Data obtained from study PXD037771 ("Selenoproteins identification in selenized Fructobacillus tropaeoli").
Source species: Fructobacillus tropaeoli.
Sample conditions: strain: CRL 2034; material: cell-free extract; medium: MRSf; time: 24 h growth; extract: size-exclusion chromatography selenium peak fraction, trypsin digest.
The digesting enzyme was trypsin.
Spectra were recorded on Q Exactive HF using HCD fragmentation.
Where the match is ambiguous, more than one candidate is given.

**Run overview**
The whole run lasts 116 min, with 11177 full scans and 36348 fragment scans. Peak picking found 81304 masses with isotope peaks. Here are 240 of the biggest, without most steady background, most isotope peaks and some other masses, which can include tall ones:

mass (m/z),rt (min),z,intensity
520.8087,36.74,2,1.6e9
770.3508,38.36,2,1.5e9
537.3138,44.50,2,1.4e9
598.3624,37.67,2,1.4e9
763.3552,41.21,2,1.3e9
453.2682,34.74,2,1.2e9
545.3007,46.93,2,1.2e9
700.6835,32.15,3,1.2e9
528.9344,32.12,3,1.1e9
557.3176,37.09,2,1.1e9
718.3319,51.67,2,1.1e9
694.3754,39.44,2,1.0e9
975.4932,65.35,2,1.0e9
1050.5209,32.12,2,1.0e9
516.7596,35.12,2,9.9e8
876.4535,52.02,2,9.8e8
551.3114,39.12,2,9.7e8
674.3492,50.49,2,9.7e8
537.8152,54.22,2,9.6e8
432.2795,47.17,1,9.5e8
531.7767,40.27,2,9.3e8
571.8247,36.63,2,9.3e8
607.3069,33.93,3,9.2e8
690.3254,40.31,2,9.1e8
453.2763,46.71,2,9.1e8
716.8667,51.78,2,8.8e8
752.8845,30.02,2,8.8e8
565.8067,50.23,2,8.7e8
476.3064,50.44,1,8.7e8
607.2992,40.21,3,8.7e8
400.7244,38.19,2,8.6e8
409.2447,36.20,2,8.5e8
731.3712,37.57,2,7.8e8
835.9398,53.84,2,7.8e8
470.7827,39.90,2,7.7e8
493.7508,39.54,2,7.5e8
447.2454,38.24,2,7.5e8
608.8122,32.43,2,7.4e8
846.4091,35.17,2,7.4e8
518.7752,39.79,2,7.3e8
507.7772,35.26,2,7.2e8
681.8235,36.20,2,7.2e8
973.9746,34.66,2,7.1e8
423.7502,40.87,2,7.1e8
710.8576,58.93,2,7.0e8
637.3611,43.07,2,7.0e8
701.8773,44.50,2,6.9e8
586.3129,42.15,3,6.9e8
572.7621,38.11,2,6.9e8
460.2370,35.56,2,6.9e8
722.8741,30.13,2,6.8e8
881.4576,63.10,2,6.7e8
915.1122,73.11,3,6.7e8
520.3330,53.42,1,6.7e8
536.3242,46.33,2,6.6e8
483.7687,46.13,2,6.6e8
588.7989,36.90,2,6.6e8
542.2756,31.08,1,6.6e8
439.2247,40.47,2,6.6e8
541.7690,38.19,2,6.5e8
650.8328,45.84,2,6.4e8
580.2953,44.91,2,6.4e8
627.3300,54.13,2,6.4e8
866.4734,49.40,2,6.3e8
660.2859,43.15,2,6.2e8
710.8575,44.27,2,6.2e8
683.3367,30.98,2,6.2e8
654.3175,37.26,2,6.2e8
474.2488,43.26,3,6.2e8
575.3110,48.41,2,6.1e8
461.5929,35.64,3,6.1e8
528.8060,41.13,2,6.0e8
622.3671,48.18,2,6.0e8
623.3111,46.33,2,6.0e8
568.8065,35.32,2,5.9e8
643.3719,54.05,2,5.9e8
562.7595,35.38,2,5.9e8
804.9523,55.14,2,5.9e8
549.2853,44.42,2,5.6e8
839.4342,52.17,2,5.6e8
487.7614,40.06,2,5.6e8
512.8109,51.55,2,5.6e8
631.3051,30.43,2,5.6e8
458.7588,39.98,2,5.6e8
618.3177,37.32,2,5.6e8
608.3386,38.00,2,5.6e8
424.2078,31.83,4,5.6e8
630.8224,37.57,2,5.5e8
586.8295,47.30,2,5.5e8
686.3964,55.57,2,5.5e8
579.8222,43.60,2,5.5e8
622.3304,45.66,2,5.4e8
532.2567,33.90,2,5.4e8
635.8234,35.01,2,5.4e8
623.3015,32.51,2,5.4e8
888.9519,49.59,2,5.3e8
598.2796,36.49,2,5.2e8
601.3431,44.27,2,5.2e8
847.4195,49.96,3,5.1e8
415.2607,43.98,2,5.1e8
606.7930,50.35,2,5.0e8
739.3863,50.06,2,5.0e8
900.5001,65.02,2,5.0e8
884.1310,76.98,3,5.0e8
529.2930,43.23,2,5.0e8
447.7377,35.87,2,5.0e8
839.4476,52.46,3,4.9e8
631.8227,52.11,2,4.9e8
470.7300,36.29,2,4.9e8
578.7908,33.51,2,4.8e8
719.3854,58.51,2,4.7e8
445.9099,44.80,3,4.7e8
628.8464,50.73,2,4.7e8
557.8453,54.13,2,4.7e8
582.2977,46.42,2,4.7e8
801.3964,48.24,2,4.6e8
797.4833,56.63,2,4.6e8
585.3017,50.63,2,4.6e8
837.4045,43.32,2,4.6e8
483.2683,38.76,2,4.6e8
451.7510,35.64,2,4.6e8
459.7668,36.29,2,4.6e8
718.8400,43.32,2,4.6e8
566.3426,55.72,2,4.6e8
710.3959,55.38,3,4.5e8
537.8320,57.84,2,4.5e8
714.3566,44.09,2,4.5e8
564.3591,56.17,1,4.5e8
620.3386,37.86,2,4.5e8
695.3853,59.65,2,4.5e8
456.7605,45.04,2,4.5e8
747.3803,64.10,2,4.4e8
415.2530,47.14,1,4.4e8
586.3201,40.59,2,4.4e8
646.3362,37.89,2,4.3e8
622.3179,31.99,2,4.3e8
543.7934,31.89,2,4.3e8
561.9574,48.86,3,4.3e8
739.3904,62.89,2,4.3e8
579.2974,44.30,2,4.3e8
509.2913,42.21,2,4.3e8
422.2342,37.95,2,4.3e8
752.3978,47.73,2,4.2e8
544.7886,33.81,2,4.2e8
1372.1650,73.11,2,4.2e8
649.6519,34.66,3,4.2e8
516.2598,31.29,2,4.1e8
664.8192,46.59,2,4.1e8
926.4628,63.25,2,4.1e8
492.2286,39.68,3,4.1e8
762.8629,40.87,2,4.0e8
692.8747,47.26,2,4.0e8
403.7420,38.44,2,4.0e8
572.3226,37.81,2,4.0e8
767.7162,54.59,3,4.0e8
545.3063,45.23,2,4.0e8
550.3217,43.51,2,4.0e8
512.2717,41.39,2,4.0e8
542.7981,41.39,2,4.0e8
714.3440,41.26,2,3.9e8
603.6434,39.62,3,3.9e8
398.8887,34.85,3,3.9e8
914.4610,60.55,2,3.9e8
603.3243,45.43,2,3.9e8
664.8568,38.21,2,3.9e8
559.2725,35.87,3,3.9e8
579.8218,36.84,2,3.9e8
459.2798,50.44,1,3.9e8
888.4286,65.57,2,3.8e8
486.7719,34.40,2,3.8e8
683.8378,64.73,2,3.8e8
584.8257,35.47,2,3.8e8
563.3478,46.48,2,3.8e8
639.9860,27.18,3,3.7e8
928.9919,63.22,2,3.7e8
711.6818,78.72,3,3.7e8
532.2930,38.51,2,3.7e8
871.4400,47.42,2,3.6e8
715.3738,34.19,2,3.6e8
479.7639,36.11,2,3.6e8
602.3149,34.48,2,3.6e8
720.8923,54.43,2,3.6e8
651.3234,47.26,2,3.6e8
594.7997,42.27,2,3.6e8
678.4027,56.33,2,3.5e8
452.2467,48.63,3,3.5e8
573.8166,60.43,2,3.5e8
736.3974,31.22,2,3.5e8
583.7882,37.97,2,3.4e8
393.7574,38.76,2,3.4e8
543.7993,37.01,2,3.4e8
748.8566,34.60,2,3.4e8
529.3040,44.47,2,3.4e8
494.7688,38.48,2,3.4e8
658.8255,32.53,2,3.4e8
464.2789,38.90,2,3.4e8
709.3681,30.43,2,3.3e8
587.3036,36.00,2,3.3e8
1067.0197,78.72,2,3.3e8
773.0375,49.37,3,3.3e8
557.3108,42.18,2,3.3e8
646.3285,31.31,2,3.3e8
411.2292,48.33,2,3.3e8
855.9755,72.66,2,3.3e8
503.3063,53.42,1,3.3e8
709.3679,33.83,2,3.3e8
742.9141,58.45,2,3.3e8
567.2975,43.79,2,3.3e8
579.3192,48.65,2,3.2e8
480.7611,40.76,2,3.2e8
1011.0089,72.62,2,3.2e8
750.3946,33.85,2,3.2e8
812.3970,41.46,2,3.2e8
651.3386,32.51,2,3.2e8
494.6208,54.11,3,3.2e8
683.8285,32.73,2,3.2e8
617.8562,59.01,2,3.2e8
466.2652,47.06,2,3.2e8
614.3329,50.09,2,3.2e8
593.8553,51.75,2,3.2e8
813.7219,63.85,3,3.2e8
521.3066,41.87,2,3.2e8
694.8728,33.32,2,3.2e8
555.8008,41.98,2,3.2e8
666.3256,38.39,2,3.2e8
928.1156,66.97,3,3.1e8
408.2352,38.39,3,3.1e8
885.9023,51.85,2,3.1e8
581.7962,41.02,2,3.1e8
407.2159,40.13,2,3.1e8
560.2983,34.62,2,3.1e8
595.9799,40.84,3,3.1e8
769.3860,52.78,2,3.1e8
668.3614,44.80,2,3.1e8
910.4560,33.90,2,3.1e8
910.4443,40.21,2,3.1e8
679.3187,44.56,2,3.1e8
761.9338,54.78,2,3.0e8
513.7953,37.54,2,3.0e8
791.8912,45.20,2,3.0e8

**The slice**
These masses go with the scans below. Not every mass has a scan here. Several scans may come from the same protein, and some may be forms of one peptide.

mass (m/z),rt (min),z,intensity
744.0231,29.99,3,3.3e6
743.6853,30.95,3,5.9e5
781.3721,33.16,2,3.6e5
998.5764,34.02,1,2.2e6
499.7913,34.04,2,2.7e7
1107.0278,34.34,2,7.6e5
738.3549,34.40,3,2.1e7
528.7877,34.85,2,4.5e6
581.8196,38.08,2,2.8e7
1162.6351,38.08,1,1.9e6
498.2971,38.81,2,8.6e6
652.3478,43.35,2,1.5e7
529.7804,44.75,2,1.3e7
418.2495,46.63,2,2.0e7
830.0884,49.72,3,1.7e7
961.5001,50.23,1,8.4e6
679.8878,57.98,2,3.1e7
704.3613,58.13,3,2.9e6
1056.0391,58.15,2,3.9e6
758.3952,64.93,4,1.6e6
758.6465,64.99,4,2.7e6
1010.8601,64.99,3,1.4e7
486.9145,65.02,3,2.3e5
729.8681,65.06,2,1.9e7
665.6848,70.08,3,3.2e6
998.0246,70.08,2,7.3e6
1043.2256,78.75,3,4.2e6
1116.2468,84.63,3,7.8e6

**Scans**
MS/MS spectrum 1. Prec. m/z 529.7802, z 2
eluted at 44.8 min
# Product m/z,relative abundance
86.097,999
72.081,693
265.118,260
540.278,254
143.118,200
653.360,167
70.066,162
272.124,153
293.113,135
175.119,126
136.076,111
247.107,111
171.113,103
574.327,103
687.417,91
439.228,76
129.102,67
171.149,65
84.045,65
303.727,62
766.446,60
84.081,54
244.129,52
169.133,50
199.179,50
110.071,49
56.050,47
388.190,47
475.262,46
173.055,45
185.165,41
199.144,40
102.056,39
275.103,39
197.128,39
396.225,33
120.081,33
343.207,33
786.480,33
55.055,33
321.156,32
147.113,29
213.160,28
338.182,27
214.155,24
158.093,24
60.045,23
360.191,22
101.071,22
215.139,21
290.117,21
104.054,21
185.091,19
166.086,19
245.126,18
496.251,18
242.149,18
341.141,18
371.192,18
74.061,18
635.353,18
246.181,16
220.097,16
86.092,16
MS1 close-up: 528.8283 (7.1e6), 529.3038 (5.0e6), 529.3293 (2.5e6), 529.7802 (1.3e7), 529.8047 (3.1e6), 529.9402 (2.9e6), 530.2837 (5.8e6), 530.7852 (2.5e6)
Leading candidate: EYLLTTYR - confident, 99%
Peak identities: 74.061 -> Imm-T, 84.045 -> Imm-E-H2O, 86.097 -> Imm-L/I, 102.056 -> a1, 136.076 -> Imm-Y, 158.093 -> y1-NH3, 175.119 -> y1, 197.128 -> int. LT-H2O, 215.139 -> int. LT, 265.118 -> a2, 275.103 -> b2-H2O, 293.113 -> b2, 321.156 -> y2-NH3, 338.182 -> y2, 388.190 -> b3-H2O, 439.228 -> y3, 540.278 -> y4, 635.353 -> y5-H2O, 653.360 -> y5, 766.446 -> y6
Further peaks fit a co-eluting peptide: DGVVLVNVSR (2+, m/z 529.30): 173.055 -> b2, 272.124 -> b3, 371.192 -> b4, 475.262 -> y4, 574.327 -> y5, 687.417 -> y6, 786.480 -> y7

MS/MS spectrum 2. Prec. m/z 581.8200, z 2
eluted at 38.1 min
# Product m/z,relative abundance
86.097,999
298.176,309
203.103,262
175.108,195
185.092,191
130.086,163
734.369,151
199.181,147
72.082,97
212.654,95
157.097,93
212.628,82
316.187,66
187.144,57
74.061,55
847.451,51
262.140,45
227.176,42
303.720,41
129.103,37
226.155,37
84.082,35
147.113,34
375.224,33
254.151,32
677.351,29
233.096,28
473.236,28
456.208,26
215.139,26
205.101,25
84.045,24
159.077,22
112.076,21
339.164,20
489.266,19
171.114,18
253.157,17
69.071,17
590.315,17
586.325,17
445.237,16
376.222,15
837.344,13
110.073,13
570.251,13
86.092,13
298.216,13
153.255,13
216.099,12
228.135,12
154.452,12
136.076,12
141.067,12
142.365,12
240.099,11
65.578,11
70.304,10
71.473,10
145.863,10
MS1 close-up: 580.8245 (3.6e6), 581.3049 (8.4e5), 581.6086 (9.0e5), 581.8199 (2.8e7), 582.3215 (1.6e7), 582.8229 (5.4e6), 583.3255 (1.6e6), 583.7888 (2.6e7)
Leading candidate: TTIIGSTNLDK - confident, 99%
Peak identities: 74.061 -> a1, 84.082 -> Imm-K-NH3, 86.097 -> Imm-L/I, 129.103 -> y1-H2O, 130.086 -> y1-NH3, 147.113 -> y1, 171.114 -> int. IG, 175.108 -> a2, 185.092 -> b2-H2O, 187.144 -> int. TI-CO, 199.181 -> int. II-CO, 203.103 -> b2, 215.139 -> int. TI, 216.099 -> int. TN, 227.176 -> int. II, 228.135 -> int. NL, 262.140 -> y2, 298.176 -> b3-H2O, 316.187 -> b3, 375.224 -> y3, 489.266 -> y4, 590.315 -> y5, 677.351 -> y6, 734.369 -> y7, 847.451 -> y8

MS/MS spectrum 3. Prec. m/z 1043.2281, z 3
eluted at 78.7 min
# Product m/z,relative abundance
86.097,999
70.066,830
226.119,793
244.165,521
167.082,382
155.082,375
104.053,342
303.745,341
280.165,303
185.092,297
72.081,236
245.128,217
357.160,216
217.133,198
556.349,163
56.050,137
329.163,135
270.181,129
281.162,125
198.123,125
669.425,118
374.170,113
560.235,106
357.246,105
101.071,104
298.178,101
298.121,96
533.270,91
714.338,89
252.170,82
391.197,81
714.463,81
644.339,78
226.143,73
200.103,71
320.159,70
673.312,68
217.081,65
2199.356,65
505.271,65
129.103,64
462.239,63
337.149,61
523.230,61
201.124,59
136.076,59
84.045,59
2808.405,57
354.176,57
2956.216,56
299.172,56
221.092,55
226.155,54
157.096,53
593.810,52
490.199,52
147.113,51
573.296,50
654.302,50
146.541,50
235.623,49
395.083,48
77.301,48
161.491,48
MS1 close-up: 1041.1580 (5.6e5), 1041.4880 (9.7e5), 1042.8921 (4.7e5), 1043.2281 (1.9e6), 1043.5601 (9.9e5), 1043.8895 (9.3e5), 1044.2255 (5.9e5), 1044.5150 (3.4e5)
Leading candidate: YGVAAASLTVAQPGAMPSIPFEDAILAQLPK selected as M+1 - probable, 90%
Peak identities: 70.066 -> Imm-P, 72.081 -> Imm-V, 84.045 -> Imm-E-H2O, 86.097 -> Imm-L/I, 101.071 -> Imm-Q, 104.053 -> Imm-M, 129.103 -> y1-H2O, 136.076 -> Imm-Y, 147.113 -> y1, 221.092 -> b2, 226.119 -> int. PGA, 226.155 -> y2-H2O, 244.165 -> y2, 280.165 -> int. PSI-H2O, 298.178 -> int. PSI, 299.172 -> int. VAQ, 320.159 -> b3, 354.176 -> int. AQPG, 357.160 -> int. PGAM, 357.246 -> y3, 374.170 -> int. PFE, 391.197 -> b4, 462.239 -> b5, 533.270 -> b6, 556.349 -> y5, 560.235 -> int. PFEDA, 669.425 -> y6

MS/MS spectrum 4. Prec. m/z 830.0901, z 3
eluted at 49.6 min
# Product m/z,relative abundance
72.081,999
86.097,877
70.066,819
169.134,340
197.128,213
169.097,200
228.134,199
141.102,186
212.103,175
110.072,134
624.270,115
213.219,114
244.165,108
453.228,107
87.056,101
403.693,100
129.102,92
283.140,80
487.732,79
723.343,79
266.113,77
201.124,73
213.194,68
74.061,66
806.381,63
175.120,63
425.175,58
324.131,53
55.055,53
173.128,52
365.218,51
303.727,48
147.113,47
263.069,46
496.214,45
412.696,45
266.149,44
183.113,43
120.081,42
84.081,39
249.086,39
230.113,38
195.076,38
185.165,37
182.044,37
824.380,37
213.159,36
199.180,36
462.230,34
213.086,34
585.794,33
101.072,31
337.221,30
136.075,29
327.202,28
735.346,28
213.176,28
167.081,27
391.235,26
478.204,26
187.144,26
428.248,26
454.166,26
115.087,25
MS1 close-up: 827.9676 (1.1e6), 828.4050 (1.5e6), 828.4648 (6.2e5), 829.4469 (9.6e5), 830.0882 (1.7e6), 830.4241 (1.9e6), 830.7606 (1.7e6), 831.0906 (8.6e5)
Leading candidate: DAHTAGAVTVLNPAPVPDQENFPK - confident, 99%
Peak identities: 70.066 -> Imm-P, 72.081 -> Imm-V, 74.061 -> y1^2+, 84.081 -> Imm-K-NH3, 86.097 -> Imm-L/I, 87.056 -> Imm-N, 101.072 -> Imm-Q, 110.072 -> Imm-H, 120.081 -> Imm-F, 129.102 -> y1-H2O, 141.102 -> int. PA-CO, 147.113 -> y1, 169.097 -> int. PA, 169.134 -> int. PV-CO, 173.128 -> int. VT-CO, 183.113 -> int. VT-H2O, 185.165 -> int. VL-CO, 197.128 -> int. PV, 201.124 -> int. VT, 212.103 -> int. NP, 213.086 -> int. PD, 213.159 -> int. VL, 228.134 -> int. LN, 230.113 -> int. TAG, 244.165 -> y2, 266.149 -> int. PAP, 283.140 -> int. NPA, 324.131 -> b3, 327.202 -> int. VLN, 365.218 -> int. PAPV, 391.235 -> y3, 403.693 -> b9-H2O^2+, 412.696 -> b9^2+, 425.175 -> b4, 428.248 -> int. TVLN, 453.228 -> b10-H2O^2+, 462.230 -> b10^2+, 478.204 -> b5-H2O, 487.732 -> y8^2+, 496.214 -> b5, 585.794 -> y10^2+, 624.270 -> b7, 723.343 -> b8, 806.381 -> b9-H2O, 824.380 -> b9

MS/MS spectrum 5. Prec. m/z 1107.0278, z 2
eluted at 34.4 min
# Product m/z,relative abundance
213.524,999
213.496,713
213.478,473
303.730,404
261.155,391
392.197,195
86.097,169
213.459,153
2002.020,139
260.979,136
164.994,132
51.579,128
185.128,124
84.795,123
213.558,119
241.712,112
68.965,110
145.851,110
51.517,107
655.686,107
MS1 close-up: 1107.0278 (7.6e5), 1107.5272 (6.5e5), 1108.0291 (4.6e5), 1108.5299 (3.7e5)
Leading candidate: LANSGETLSTPQHQEEVMGGK - possible, 60%
Peak identities: 86.097 -> Imm-L/I, 185.128 -> b2, 261.155 -> y3, 392.197 -> y4

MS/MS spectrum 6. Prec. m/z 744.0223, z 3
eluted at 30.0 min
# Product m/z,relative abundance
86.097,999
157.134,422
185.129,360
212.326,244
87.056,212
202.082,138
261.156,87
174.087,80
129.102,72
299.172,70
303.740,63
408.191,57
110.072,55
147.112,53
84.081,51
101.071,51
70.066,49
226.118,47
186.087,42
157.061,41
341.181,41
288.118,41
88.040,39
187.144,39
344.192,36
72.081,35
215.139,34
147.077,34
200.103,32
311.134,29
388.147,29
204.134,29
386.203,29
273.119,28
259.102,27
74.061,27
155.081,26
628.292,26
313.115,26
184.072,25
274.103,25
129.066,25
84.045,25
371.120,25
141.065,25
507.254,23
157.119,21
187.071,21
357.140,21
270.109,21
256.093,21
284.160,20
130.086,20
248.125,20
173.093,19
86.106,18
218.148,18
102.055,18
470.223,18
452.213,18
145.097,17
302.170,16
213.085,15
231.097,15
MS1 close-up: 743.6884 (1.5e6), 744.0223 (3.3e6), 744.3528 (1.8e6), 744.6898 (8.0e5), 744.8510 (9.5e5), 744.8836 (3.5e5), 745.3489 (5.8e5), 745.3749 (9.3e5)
Leading candidate: LANSGETLSTPQHQEEVM[+15.9949]GGK selected as M+1 - likely, 80%
Peak identities: 70.066 -> Imm-P, 72.081 -> Imm-V, 74.061 -> y1^2+, 84.045 -> Imm-E-H2O, 84.081 -> Imm-K-NH3, 86.097 -> Imm-L/I, 87.056 -> Imm-N, 101.071 -> Imm-Q, 102.055 -> Imm-E, 110.072 -> Imm-H, 129.102 -> y1-H2O, 130.086 -> y1-NH3, 147.112 -> y1, 157.134 -> a2, 174.087 -> int. NS-CO, 184.072 -> int. NS-H2O, 185.129 -> b2, 186.087 -> int. AN, 187.071 -> int. GE, 187.144 -> int. TL-CO, 202.082 -> int. NS, 204.134 -> y2, 213.085 -> int. ET-H2O, 215.139 -> int. TL, 226.118 -> int. PQ, 231.097 -> int. ET, 256.093 -> int. SGE-H2O, 259.102 -> int. NSG, 261.156 -> y3, 270.109 -> int. GET-H2O, 273.119 -> int. ANS, 274.103 -> int. SGE, 284.160 -> int. TLS-H2O, 288.118 -> int. GET, 299.172 -> b3, 302.170 -> int. TLS, 344.192 -> y4-CH4SO, 386.203 -> b4, 388.147 -> int. NSGE, 408.191 -> y4, 507.254 -> y5, 628.292 -> y11^2+

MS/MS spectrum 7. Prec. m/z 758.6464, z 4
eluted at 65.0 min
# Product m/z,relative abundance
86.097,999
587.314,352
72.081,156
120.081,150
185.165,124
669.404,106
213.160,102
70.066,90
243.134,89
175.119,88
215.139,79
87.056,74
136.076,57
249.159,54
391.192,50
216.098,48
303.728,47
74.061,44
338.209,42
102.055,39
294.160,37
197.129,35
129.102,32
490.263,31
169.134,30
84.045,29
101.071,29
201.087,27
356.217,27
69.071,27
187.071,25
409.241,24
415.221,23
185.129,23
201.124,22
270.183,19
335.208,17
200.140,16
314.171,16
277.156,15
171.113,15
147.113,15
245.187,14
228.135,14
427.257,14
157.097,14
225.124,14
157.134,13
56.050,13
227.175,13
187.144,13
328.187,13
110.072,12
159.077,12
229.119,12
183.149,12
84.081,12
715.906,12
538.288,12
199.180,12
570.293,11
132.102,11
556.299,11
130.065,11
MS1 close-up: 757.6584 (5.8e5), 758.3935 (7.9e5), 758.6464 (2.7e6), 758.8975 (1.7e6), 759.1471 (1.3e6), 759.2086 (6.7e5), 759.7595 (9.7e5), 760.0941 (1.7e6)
Leading candidate: ELLAESDLVIPNEHEAELLTNIPVTDR selected as M+1 - probable, 85%
Peak identities: 70.066 -> Imm-P, 72.081 -> Imm-V, 74.061 -> Imm-T, 84.045 -> Imm-E-H2O, 86.097 -> Imm-L/I, 87.056 -> Imm-N, 102.055 -> a1, 110.072 -> Imm-H, 157.134 -> int. LA-CO, 169.134 -> int. PV-CO, 175.119 -> y1, 185.129 -> int. LA, 185.165 -> int. LV-CO, 197.129 -> int. PV, 199.180 -> int. LL-CO, 200.140 -> int. NI-CO, 201.087 -> int. AE, 201.124 -> int. VT, 213.160 -> int. LV, 215.139 -> a2, 216.098 -> int. TN, 225.124 -> b2-H2O, 227.175 -> int. LL, 228.135 -> int. NI, 229.119 -> int. DL, 243.134 -> b2, 294.160 -> y5^2+, 314.171 -> int. LAE, 328.187 -> int. DLV, 338.209 -> b3-H2O, 356.217 -> b3, 391.192 -> y3, 409.241 -> b4-H2O, 415.221 -> int. SDLV, 427.257 -> b4, 490.263 -> y4, 538.288 -> b5-H2O, 556.299 -> b5, 570.293 -> y5-NH3, 587.314 -> y5

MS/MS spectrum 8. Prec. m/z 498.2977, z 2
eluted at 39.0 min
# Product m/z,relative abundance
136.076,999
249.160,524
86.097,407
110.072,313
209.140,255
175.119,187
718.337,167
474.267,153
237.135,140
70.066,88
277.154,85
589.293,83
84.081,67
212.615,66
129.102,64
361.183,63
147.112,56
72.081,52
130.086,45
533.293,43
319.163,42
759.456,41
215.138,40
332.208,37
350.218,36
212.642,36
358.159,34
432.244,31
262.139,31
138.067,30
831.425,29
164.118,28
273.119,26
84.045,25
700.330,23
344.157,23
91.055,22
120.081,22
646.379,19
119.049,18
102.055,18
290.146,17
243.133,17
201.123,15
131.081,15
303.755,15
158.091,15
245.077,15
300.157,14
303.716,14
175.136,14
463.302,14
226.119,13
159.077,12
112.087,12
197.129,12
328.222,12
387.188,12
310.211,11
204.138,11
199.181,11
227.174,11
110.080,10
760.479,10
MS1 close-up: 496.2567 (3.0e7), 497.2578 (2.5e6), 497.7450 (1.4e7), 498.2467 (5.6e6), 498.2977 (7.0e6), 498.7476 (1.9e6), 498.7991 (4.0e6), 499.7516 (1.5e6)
Leading candidate: HVLITLGDK - confident, 99%
Peak identities: 72.081 -> Imm-V, 84.081 -> Imm-K-NH3, 86.097 -> Imm-L/I, 110.072 -> Imm-H, 129.102 -> y1-H2O, 130.086 -> y1-NH3, 147.112 -> y1, 209.140 -> a2, 237.135 -> b2, 262.139 -> y2, 310.211 -> int. LIT-H2O, 319.163 -> y3, 328.222 -> int. LIT, 332.208 -> b3-H2O, 350.218 -> b3, 387.188 -> int. TLGD, 432.244 -> y4, 463.302 -> b4, 533.293 -> y5, 646.379 -> y6, 759.456 -> y7
Further peaks fit a co-eluting peptide: YLEDLADR (2+, m/z 497.74): 175.119 -> y1, 277.154 -> b2, 290.146 -> y2, 361.183 -> y3, 474.267 -> y4, 589.293 -> y5, 718.337 -> y6, 831.425 -> y7

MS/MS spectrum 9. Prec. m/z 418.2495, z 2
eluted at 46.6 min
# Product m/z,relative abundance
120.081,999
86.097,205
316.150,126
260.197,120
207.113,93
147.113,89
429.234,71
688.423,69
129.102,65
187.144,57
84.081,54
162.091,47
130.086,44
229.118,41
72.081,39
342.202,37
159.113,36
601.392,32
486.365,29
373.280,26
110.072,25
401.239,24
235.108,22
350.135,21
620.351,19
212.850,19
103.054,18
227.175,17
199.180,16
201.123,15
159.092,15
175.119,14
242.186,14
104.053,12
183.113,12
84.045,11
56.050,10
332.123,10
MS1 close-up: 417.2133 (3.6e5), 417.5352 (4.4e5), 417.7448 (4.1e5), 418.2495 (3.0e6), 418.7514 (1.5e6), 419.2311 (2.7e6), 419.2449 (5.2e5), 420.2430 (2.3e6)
Leading candidate: FSDLIIK - confident, 99%
Peak identities: 84.081 -> Imm-K-NH3, 86.097 -> Imm-L/I, 120.081 -> Imm-F, 129.102 -> y1-H2O, 130.086 -> y1-NH3, 147.113 -> y1, 199.180 -> int. LI-CO, 201.123 -> int. DL-CO, 207.113 -> a2, 227.175 -> int. LI, 229.118 -> int. DL, 235.108 -> b2, 242.186 -> y2-H2O, 260.197 -> y2, 316.150 -> int. SDL, 332.123 -> b3-H2O, 342.202 -> int. DLI, 350.135 -> b3, 373.280 -> y3, 429.234 -> int. SDLI, 486.365 -> y4, 601.392 -> y5, 688.423 -> y6

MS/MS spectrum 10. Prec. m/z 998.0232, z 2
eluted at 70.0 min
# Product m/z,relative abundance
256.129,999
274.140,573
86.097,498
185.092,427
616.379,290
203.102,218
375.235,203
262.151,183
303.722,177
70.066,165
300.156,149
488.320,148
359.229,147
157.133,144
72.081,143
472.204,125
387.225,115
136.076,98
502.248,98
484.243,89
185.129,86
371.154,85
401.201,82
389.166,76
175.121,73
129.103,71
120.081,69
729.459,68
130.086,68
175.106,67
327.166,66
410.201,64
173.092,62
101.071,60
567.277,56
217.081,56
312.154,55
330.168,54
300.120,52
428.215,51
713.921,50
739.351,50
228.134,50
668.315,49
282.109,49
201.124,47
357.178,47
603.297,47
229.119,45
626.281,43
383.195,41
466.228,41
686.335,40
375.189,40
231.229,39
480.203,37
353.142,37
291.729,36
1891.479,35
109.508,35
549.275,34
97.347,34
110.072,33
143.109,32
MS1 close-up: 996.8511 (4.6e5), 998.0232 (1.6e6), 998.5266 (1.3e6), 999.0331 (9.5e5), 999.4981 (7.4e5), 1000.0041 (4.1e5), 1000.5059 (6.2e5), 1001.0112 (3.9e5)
Leading candidate: TTAIDTTAAGDTFIGALLSR - confident, 99%
Peak identities: 86.097 -> Imm-L/I, 120.081 -> Imm-F, 157.133 -> int. AI-CO, 173.092 -> int. TA, 175.106 -> a2, 175.121 -> y1, 185.092 -> b2-H2O, 185.129 -> int. AI, 201.124 -> int. LS, 203.102 -> b2, 217.081 -> int. DT, 229.119 -> int. ID, 256.129 -> b3-H2O, 262.151 -> y2, 274.140 -> b3, 300.156 -> int. AID, 312.154 -> int. IDT-H2O, 330.168 -> int. IDT, 359.229 -> a4, 375.235 -> y3, 387.225 -> b4, 389.166 -> int. DTTA, 401.201 -> int. TAID, 484.243 -> b5-H2O, 488.320 -> y4, 502.248 -> b5, 603.297 -> b6, 616.379 -> y6, 686.335 -> b7-H2O, 729.459 -> y7

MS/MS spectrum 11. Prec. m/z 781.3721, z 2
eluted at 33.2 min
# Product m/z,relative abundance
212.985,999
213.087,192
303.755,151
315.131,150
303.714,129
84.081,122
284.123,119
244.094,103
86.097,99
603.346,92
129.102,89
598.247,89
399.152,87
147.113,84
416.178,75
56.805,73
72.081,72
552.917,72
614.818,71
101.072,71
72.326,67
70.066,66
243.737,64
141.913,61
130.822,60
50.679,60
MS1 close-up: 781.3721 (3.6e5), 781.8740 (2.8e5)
Leading candidate: unknown

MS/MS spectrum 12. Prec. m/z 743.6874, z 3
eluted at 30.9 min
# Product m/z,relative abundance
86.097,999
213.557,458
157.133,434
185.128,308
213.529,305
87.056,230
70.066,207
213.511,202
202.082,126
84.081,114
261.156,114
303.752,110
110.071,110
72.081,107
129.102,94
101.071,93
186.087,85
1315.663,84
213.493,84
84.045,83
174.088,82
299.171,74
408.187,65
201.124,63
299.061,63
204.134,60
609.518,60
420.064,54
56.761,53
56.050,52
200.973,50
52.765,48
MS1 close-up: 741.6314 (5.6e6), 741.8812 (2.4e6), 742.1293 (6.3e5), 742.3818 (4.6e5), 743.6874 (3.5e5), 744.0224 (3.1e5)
Leading candidate: LANSGETLSTPQHQEEVM[+15.9949]GGK - probable, 90%
Peak identities: 70.066 -> Imm-P, 72.081 -> Imm-V, 84.045 -> Imm-E-H2O, 84.081 -> Imm-K-NH3, 86.097 -> Imm-L/I, 87.056 -> Imm-N, 101.071 -> Imm-Q, 110.071 -> Imm-H, 129.102 -> y1-H2O, 157.133 -> a2, 174.088 -> int. NS-CO, 185.128 -> b2, 186.087 -> int. AN, 201.124 -> int. LS, 202.082 -> int. NS, 204.134 -> y2, 261.156 -> y3, 299.171 -> b3, 408.187 -> y4

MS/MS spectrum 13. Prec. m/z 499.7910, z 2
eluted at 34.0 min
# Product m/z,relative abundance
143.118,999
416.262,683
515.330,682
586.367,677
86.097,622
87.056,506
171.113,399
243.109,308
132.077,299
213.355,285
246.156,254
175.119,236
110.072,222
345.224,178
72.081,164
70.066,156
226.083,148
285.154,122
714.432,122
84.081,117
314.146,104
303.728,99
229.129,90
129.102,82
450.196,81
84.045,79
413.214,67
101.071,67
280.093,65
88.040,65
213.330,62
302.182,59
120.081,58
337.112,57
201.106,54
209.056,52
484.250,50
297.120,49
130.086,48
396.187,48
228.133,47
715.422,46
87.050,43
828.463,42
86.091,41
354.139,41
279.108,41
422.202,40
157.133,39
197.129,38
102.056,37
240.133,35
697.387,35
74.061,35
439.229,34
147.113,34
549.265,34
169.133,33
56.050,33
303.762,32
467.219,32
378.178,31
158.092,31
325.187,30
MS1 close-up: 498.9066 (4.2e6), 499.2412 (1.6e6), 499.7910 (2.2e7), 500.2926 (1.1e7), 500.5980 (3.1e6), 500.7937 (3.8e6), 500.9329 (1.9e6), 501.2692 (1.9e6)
Leading candidate: GLNQAVAVAR - confident, 99%
Peak identities: 72.081 -> Imm-V, 84.045 -> Imm-Q-NH3, 86.097 -> Imm-L/I, 87.056 -> Imm-N, 101.071 -> Imm-Q, 143.118 -> a2, 158.092 -> y1-NH3, 171.113 -> b2, 175.119 -> y1, 228.133 -> int. LN, 229.129 -> y2-NH3, 243.109 -> int. NQ, 246.156 -> y2, 285.154 -> b3, 314.146 -> int. NQA, 345.224 -> y3, 396.187 -> b4-NH3, 413.214 -> b4, 416.262 -> y4, 484.250 -> b5, 515.330 -> y5, 586.367 -> y6, 714.432 -> y7, 828.463 -> y8

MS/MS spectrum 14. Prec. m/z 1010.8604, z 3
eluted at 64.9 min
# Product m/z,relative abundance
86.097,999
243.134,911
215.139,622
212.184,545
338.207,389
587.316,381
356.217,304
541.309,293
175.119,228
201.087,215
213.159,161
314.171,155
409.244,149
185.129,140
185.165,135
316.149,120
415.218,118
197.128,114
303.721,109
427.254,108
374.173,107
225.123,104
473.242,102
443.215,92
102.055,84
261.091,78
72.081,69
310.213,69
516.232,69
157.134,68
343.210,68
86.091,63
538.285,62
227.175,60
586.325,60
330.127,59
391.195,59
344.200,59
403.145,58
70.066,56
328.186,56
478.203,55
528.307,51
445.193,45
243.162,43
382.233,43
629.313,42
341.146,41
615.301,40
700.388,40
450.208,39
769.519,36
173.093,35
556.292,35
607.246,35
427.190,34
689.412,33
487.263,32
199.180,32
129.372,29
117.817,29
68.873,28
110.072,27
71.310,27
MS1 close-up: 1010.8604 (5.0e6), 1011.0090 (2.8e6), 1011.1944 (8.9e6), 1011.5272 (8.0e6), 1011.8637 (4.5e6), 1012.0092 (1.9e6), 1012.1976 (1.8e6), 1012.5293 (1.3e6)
Leading candidate: ELLAESDLVIPNEHEAELLTNIPVTDR - probable, 90%
Peak identities: 70.066 -> Imm-P, 72.081 -> Imm-V, 86.097 -> Imm-L/I, 102.055 -> a1, 110.072 -> Imm-H, 157.134 -> int. LA-CO, 173.093 -> int. AE-CO, 175.119 -> y1, 185.129 -> int. LA, 197.128 -> int. PV, 199.180 -> int. LL-CO, 201.087 -> int. AE, 215.139 -> a2, 225.123 -> b2-H2O, 227.175 -> int. LL, 243.134 -> b2, 310.213 -> int. VIP, 314.171 -> int. LAE, 316.149 -> int. SDL, 328.186 -> int. DLV, 330.127 -> int. EAE, 338.207 -> b3-H2O, 341.146 -> int. PNE, 356.217 -> b3, 374.173 -> y3-NH3, 391.195 -> y3, 403.145 -> int. AESD, 409.244 -> b4-H2O, 415.218 -> int. SDLV, 427.254 -> b4, 443.215 -> int. EAEL, 445.193 -> int. ESDL, 473.242 -> y4-NH3, 478.203 -> int. PNEH, 538.285 -> b5-H2O, 556.292 -> b5, 587.316 -> y5, 607.246 -> int. PNEHE, 700.388 -> y6
Further peaks fit a co-eluting peptide: VIMELMDAVDSYIPTPAR (2+, m/z 1011.01): 213.159 -> b2, 343.210 -> y3, 344.200 -> b3, 541.309 -> y5, 586.325 -> b5

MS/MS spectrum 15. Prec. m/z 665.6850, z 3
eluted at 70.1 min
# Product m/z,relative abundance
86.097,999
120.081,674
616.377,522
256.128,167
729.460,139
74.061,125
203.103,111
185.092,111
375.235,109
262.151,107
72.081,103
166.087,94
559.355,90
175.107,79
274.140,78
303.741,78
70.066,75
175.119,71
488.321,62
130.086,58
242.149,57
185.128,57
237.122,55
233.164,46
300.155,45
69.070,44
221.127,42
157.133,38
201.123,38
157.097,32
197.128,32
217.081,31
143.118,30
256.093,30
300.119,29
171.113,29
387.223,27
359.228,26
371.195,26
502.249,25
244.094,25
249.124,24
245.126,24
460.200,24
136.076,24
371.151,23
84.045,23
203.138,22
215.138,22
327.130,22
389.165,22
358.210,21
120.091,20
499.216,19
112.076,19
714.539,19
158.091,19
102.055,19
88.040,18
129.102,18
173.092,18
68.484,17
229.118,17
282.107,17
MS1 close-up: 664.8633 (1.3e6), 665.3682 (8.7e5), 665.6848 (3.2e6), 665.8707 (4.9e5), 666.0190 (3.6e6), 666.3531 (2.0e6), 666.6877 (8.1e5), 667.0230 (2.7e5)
The same neutral mass as scan 10, at another charge and at about the same time. Recurring here: scan 10's b4, b5, y1, y2, y3, y4, y6 and y7.
Leading candidate: TTAIDTTAAGDTFIGALLSR - confident, 99%
Peak identities: 74.061 -> a1, 86.097 -> Imm-L/I, 88.040 -> Imm-D, 120.081 -> Imm-F, 143.118 -> int. IG-CO, 157.133 -> int. AI-CO, 158.091 -> y1-NH3, 171.113 -> int. IG, 173.092 -> int. TA, 175.107 -> a2, 175.119 -> y1, 185.092 -> b2-H2O, 185.128 -> int. AI, 201.123 -> int. LS, 203.103 -> b2, 217.081 -> int. DT, 221.127 -> int. TF-CO, 229.118 -> int. ID, 242.149 -> int. IGA, 244.094 -> int. AGD, 245.126 -> y2-NH3, 249.124 -> int. TF, 256.128 -> b3-H2O, 262.151 -> y2, 274.140 -> b3, 300.155 -> int. AID, 358.210 -> y3-NH3, 359.228 -> a4, 375.235 -> y3, 387.223 -> b4, 389.165 -> int. DTTA, 488.321 -> y4, 502.249 -> b5, 559.355 -> y5, 616.377 -> y6, 729.460 -> y7

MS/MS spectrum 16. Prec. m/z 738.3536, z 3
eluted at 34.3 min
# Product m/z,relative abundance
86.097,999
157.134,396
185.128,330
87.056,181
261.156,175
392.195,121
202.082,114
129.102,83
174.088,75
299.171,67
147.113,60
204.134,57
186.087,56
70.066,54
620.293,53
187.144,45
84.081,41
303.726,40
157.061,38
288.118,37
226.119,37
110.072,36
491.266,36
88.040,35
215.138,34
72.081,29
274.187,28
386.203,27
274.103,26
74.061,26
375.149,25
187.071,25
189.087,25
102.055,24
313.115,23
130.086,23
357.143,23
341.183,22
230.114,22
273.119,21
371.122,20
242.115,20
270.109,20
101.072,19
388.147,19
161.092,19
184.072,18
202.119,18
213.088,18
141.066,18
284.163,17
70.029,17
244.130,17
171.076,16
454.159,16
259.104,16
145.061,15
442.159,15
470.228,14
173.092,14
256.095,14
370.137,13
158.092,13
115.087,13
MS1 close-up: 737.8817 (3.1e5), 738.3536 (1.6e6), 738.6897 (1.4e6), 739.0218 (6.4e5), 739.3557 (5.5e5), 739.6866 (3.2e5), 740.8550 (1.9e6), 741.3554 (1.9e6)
Relative to scan 12, this peptide measures about 16.00 Da lighter. The peaks in common include that scan's b2, b3, y2 and y3. Shifted by that mass: scan 12's y4 to 392.195.
Leading candidate: LANSGETLSTPQHQEEVMGGK - probable, 90%
Peak identities: 70.066 -> Imm-P, 72.081 -> Imm-V, 74.061 -> y1^2+, 84.081 -> Imm-K-NH3, 86.097 -> Imm-L/I, 87.056 -> Imm-N, 101.072 -> Imm-Q, 102.055 -> Imm-E, 110.072 -> Imm-H, 129.102 -> y1-H2O, 130.086 -> y1-NH3, 145.061 -> int. SG, 147.113 -> y1, 157.134 -> a2, 158.092 -> int. AN-CO, 161.092 -> int. ST-CO, 171.076 -> int. ST-H2O, 174.088 -> int. NS-CO, 184.072 -> int. NS-H2O, 185.128 -> b2, 186.087 -> int. AN, 187.071 -> int. GE, 187.144 -> int. TL-CO, 189.087 -> int. ST, 202.082 -> int. NS, 204.134 -> y2, 215.138 -> int. TL, 226.119 -> int. PQ, 244.130 -> y3-NH3, 256.095 -> int. SGE-H2O, 259.104 -> int. NSG, 261.156 -> y3, 270.109 -> int. GET-H2O, 273.119 -> int. ANS, 274.103 -> int. SGE, 288.118 -> int. GET, 299.171 -> b3, 375.149 -> int. SGET, 386.203 -> b4, 388.147 -> int. NSGE, 392.195 -> y4, 491.266 -> y5, 620.293 -> y11^2+

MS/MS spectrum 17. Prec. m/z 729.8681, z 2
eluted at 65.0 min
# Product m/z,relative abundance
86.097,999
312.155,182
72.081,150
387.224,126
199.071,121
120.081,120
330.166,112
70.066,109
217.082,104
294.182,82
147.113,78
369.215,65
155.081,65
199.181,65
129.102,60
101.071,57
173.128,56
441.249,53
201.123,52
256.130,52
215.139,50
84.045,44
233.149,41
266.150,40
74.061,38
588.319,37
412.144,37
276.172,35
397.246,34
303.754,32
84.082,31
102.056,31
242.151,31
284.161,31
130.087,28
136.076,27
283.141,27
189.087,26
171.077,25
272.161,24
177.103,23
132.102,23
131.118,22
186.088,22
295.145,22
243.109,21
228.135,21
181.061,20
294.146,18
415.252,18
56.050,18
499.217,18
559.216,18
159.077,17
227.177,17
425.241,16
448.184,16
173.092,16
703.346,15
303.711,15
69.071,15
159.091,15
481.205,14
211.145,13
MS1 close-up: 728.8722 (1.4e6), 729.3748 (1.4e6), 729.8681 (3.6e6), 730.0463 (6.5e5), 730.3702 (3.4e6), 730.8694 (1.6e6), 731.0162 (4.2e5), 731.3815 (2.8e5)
Leading candidate: ESLIQNADFFFK - confident, 99%
Peak identities: 84.045 -> Imm-E-H2O, 84.082 -> Imm-K-NH3, 86.097 -> Imm-L/I, 101.071 -> Imm-Q, 102.056 -> a1, 120.081 -> Imm-F, 129.102 -> y1-H2O, 130.087 -> y1-NH3, 147.113 -> y1, 173.128 -> int. SL-CO, 186.088 -> int. NA, 189.087 -> a2, 199.071 -> b2-H2O, 199.181 -> int. LI-CO, 201.123 -> int. SL, 217.082 -> b2, 227.177 -> int. LI, 242.151 -> int. IQ, 243.109 -> int. QN, 276.172 -> y2-H2O, 294.182 -> y2, 295.145 -> int. FF, 312.155 -> b3-H2O, 330.166 -> b3, 425.241 -> b4-H2O, 441.249 -> y3, 448.184 -> int. NADF, 481.205 -> int. ADFF, 588.319 -> y4, 703.346 -> y5

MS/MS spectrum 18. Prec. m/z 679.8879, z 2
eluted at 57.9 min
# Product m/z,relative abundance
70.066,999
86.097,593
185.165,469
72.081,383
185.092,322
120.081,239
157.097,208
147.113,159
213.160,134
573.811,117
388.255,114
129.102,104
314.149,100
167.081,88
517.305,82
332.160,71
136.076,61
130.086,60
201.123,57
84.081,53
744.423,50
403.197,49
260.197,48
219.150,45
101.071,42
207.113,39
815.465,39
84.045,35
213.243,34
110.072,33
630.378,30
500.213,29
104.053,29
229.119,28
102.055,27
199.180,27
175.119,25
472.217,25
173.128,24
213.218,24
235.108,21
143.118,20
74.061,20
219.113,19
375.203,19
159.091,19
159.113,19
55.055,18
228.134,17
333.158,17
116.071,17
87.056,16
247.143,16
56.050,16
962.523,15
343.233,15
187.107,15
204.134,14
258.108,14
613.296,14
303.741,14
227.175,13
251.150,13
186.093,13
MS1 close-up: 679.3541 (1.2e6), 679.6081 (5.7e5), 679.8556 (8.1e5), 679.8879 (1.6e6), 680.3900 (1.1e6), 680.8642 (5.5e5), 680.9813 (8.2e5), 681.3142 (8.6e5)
Leading candidate: LVPSFANIEGAIK - confident, 99%
Peak identities: 70.066 -> Imm-P, 72.081 -> Imm-V, 84.045 -> Imm-E-H2O, 84.081 -> Imm-K-NH3, 86.097 -> Imm-L/I, 87.056 -> Imm-N, 102.055 -> Imm-E, 120.081 -> Imm-F, 129.102 -> y1-H2O, 130.086 -> y1-NH3, 147.113 -> y1, 157.097 -> int. PS-CO, 167.081 -> int. PS-H2O, 185.092 -> int. PS, 185.165 -> a2, 186.093 -> int. PS isotope, 207.113 -> int. SF-CO, 213.160 -> b2, 219.113 -> int. FA, 228.134 -> int. NI, 235.108 -> int. SF, 258.108 -> int. EGA, 260.197 -> y2, 314.149 -> int. PSF-H2O, 332.160 -> int. PSF, 333.158 -> int. FAN, 388.255 -> y4, 403.197 -> int. PSFA, 573.811 -> y11^2+, 630.378 -> y6, 744.423 -> y7, 815.465 -> y8, 962.523 -> y9

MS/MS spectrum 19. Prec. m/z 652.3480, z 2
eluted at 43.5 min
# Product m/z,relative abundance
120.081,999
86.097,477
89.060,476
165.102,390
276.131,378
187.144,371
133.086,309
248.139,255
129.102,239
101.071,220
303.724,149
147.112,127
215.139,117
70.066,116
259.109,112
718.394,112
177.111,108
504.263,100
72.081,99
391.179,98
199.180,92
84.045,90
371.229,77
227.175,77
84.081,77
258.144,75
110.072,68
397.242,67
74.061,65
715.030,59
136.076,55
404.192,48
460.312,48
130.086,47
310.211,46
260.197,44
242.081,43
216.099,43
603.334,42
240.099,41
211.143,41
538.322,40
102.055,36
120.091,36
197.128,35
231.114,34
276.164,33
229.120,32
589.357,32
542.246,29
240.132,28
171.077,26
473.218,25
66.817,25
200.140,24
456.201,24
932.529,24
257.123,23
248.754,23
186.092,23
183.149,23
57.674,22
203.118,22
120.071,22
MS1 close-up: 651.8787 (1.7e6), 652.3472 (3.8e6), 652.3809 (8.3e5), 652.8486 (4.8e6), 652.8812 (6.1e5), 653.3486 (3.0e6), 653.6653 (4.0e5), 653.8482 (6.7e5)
Leading candidate: FQQSPLVIDEK - confident, 99%
Peak identities: 70.066 -> Imm-P, 72.081 -> Imm-V, 84.045 -> Imm-E-H2O, 84.081 -> Imm-K-NH3, 86.097 -> Imm-L/I, 101.071 -> Imm-Q, 102.055 -> Imm-E, 120.081 -> Imm-F, 129.102 -> y1-H2O, 130.086 -> y1-NH3, 147.112 -> y1, 183.149 -> int. PL-CO, 211.143 -> int. PL, 216.099 -> int. QS, 248.139 -> a2, 257.123 -> int. QQ, 258.144 -> y2-H2O, 259.109 -> b2-NH3, 276.131 -> b2, 310.211 -> int. PLV, 391.179 -> y3, 397.242 -> int. SPLV, 404.192 -> b3, 473.218 -> b4-H2O, 504.263 -> y4, 538.322 -> int. PLVID, 603.334 -> y5

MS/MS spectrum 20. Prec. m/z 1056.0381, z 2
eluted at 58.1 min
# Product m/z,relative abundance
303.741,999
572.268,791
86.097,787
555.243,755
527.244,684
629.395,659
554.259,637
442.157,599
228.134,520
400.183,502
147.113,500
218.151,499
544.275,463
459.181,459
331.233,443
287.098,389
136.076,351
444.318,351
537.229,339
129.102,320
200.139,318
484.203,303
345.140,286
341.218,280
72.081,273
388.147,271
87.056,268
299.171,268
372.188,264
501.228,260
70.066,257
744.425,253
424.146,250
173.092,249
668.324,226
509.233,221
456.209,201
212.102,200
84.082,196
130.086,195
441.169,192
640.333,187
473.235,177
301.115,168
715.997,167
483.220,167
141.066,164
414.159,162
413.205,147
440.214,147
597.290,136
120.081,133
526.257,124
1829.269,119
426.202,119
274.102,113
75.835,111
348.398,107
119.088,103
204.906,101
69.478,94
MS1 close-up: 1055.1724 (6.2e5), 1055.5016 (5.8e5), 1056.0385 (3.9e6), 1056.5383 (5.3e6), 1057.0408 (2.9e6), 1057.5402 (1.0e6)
Leading candidate: ATGDNIIYVYEGAN[+0.9840]GQLLAK - probable, 90%
Peak identities: 72.081 -> Imm-V, 84.082 -> Imm-K-NH3, 86.097 -> Imm-L/I, 87.056 -> Imm-N, 129.102 -> y1-H2O, 130.086 -> y1-NH3, 136.076 -> Imm-Y, 147.113 -> y1, 173.092 -> b2, 200.139 -> y2-H2O, 212.102 -> b3-H2O, 218.151 -> y2, 228.134 -> int. NI, 274.102 -> int. TGD, 287.098 -> int. GDN, 299.171 -> int. GQL, 301.115 -> int. N[+0.9840]GQ, 331.233 -> y3, 341.218 -> int. NII, 345.140 -> b4, 388.147 -> int. TGDN, 400.183 -> int. GDNI, 426.202 -> int. YVY, 441.169 -> b5-H2O, 442.157 -> b5-NH3, 444.318 -> y4, 459.181 -> b5, 544.275 -> a6, 554.259 -> b6-H2O, 555.243 -> b6-NH3, 572.268 -> b6, 629.395 -> y6, 668.324 -> b7-NH3, 744.425 -> y7

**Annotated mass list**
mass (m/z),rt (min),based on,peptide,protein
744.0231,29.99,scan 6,LANSGETLSTPQHQEEVM[+15.9949]GGK selected as M+1 (uncertain),"rbsK, if the peptide is right"
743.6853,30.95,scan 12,LANSGETLSTPQHQEEVM[+15.9949]GGK,rbsK
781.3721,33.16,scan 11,not assigned,-
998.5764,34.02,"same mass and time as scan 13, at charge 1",GLNQAVAVAR,rbsK
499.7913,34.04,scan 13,GLNQAVAVAR,rbsK
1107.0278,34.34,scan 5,LANSGETLSTPQHQEEVMGGK (uncertain),"rbsK, if the peptide is right"
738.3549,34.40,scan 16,LANSGETLSTPQHQEEVMGGK,rbsK
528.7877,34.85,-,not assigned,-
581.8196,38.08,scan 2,TTIIGSTNLDK,rbsK
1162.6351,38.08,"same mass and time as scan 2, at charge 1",TTIIGSTNLDK,rbsK
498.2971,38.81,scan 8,HVLITLGDK,rbsK
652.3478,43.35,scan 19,FQQSPLVIDEK,Metal-binding protein (A0A3F3H3W4)
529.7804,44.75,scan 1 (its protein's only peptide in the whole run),EYLLTTYR,Uncharacterized protein (A0A3F3GY76) (rests on one peptide)
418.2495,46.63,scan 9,FSDLIIK,Metal-binding protein (A0A3F3H3W4)
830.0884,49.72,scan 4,DAHTAGAVTVLNPAPVPDQENFPK,rbsK
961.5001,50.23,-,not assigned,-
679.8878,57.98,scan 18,LVPSFANIEGAIK,rbsK
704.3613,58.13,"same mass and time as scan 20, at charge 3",ATGDNIIYVYEGAN[+0.9840]GQLLAK,rbsK
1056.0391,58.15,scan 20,ATGDNIIYVYEGAN[+0.9840]GQLLAK,rbsK
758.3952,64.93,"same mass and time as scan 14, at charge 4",ELLAESDLVIPNEHEAELLTNIPVTDR,rbsK
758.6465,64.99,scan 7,ELLAESDLVIPNEHEAELLTNIPVTDR selected as M+1,rbsK
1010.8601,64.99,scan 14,ELLAESDLVIPNEHEAELLTNIPVTDR,rbsK
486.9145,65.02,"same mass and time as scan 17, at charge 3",ESLIQNADFFFK,rbsK
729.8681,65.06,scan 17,ESLIQNADFFFK,rbsK
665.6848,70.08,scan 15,TTAIDTTAAGDTFIGALLSR,rbsK
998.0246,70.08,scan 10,TTAIDTTAAGDTFIGALLSR,rbsK
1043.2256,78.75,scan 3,YGVAAASLTVAQPGAMPSIPFEDAILAQLPK selected as M+1,rbsK
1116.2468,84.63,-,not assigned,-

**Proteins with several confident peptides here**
- Scans 2, 3, 4, 7, 8, 10, 12, 13, 14, 15, 16, 17, 18 and 20: 11 peptides of Ribokinase (rbsK, A0A3F3H2J9). These scans cover residues 5-15, 22-52, 101-120, 152-214, 219-227 and 246-309 of its 311 residues. Scans 5 and 6 may belong here too.
- Scans 9 and 19: 2 peptides of Metal-binding protein (FTRO_0060230, A0A3F3H3W4). These scans cover residues 11-21 and 32-38 of its 187 residues.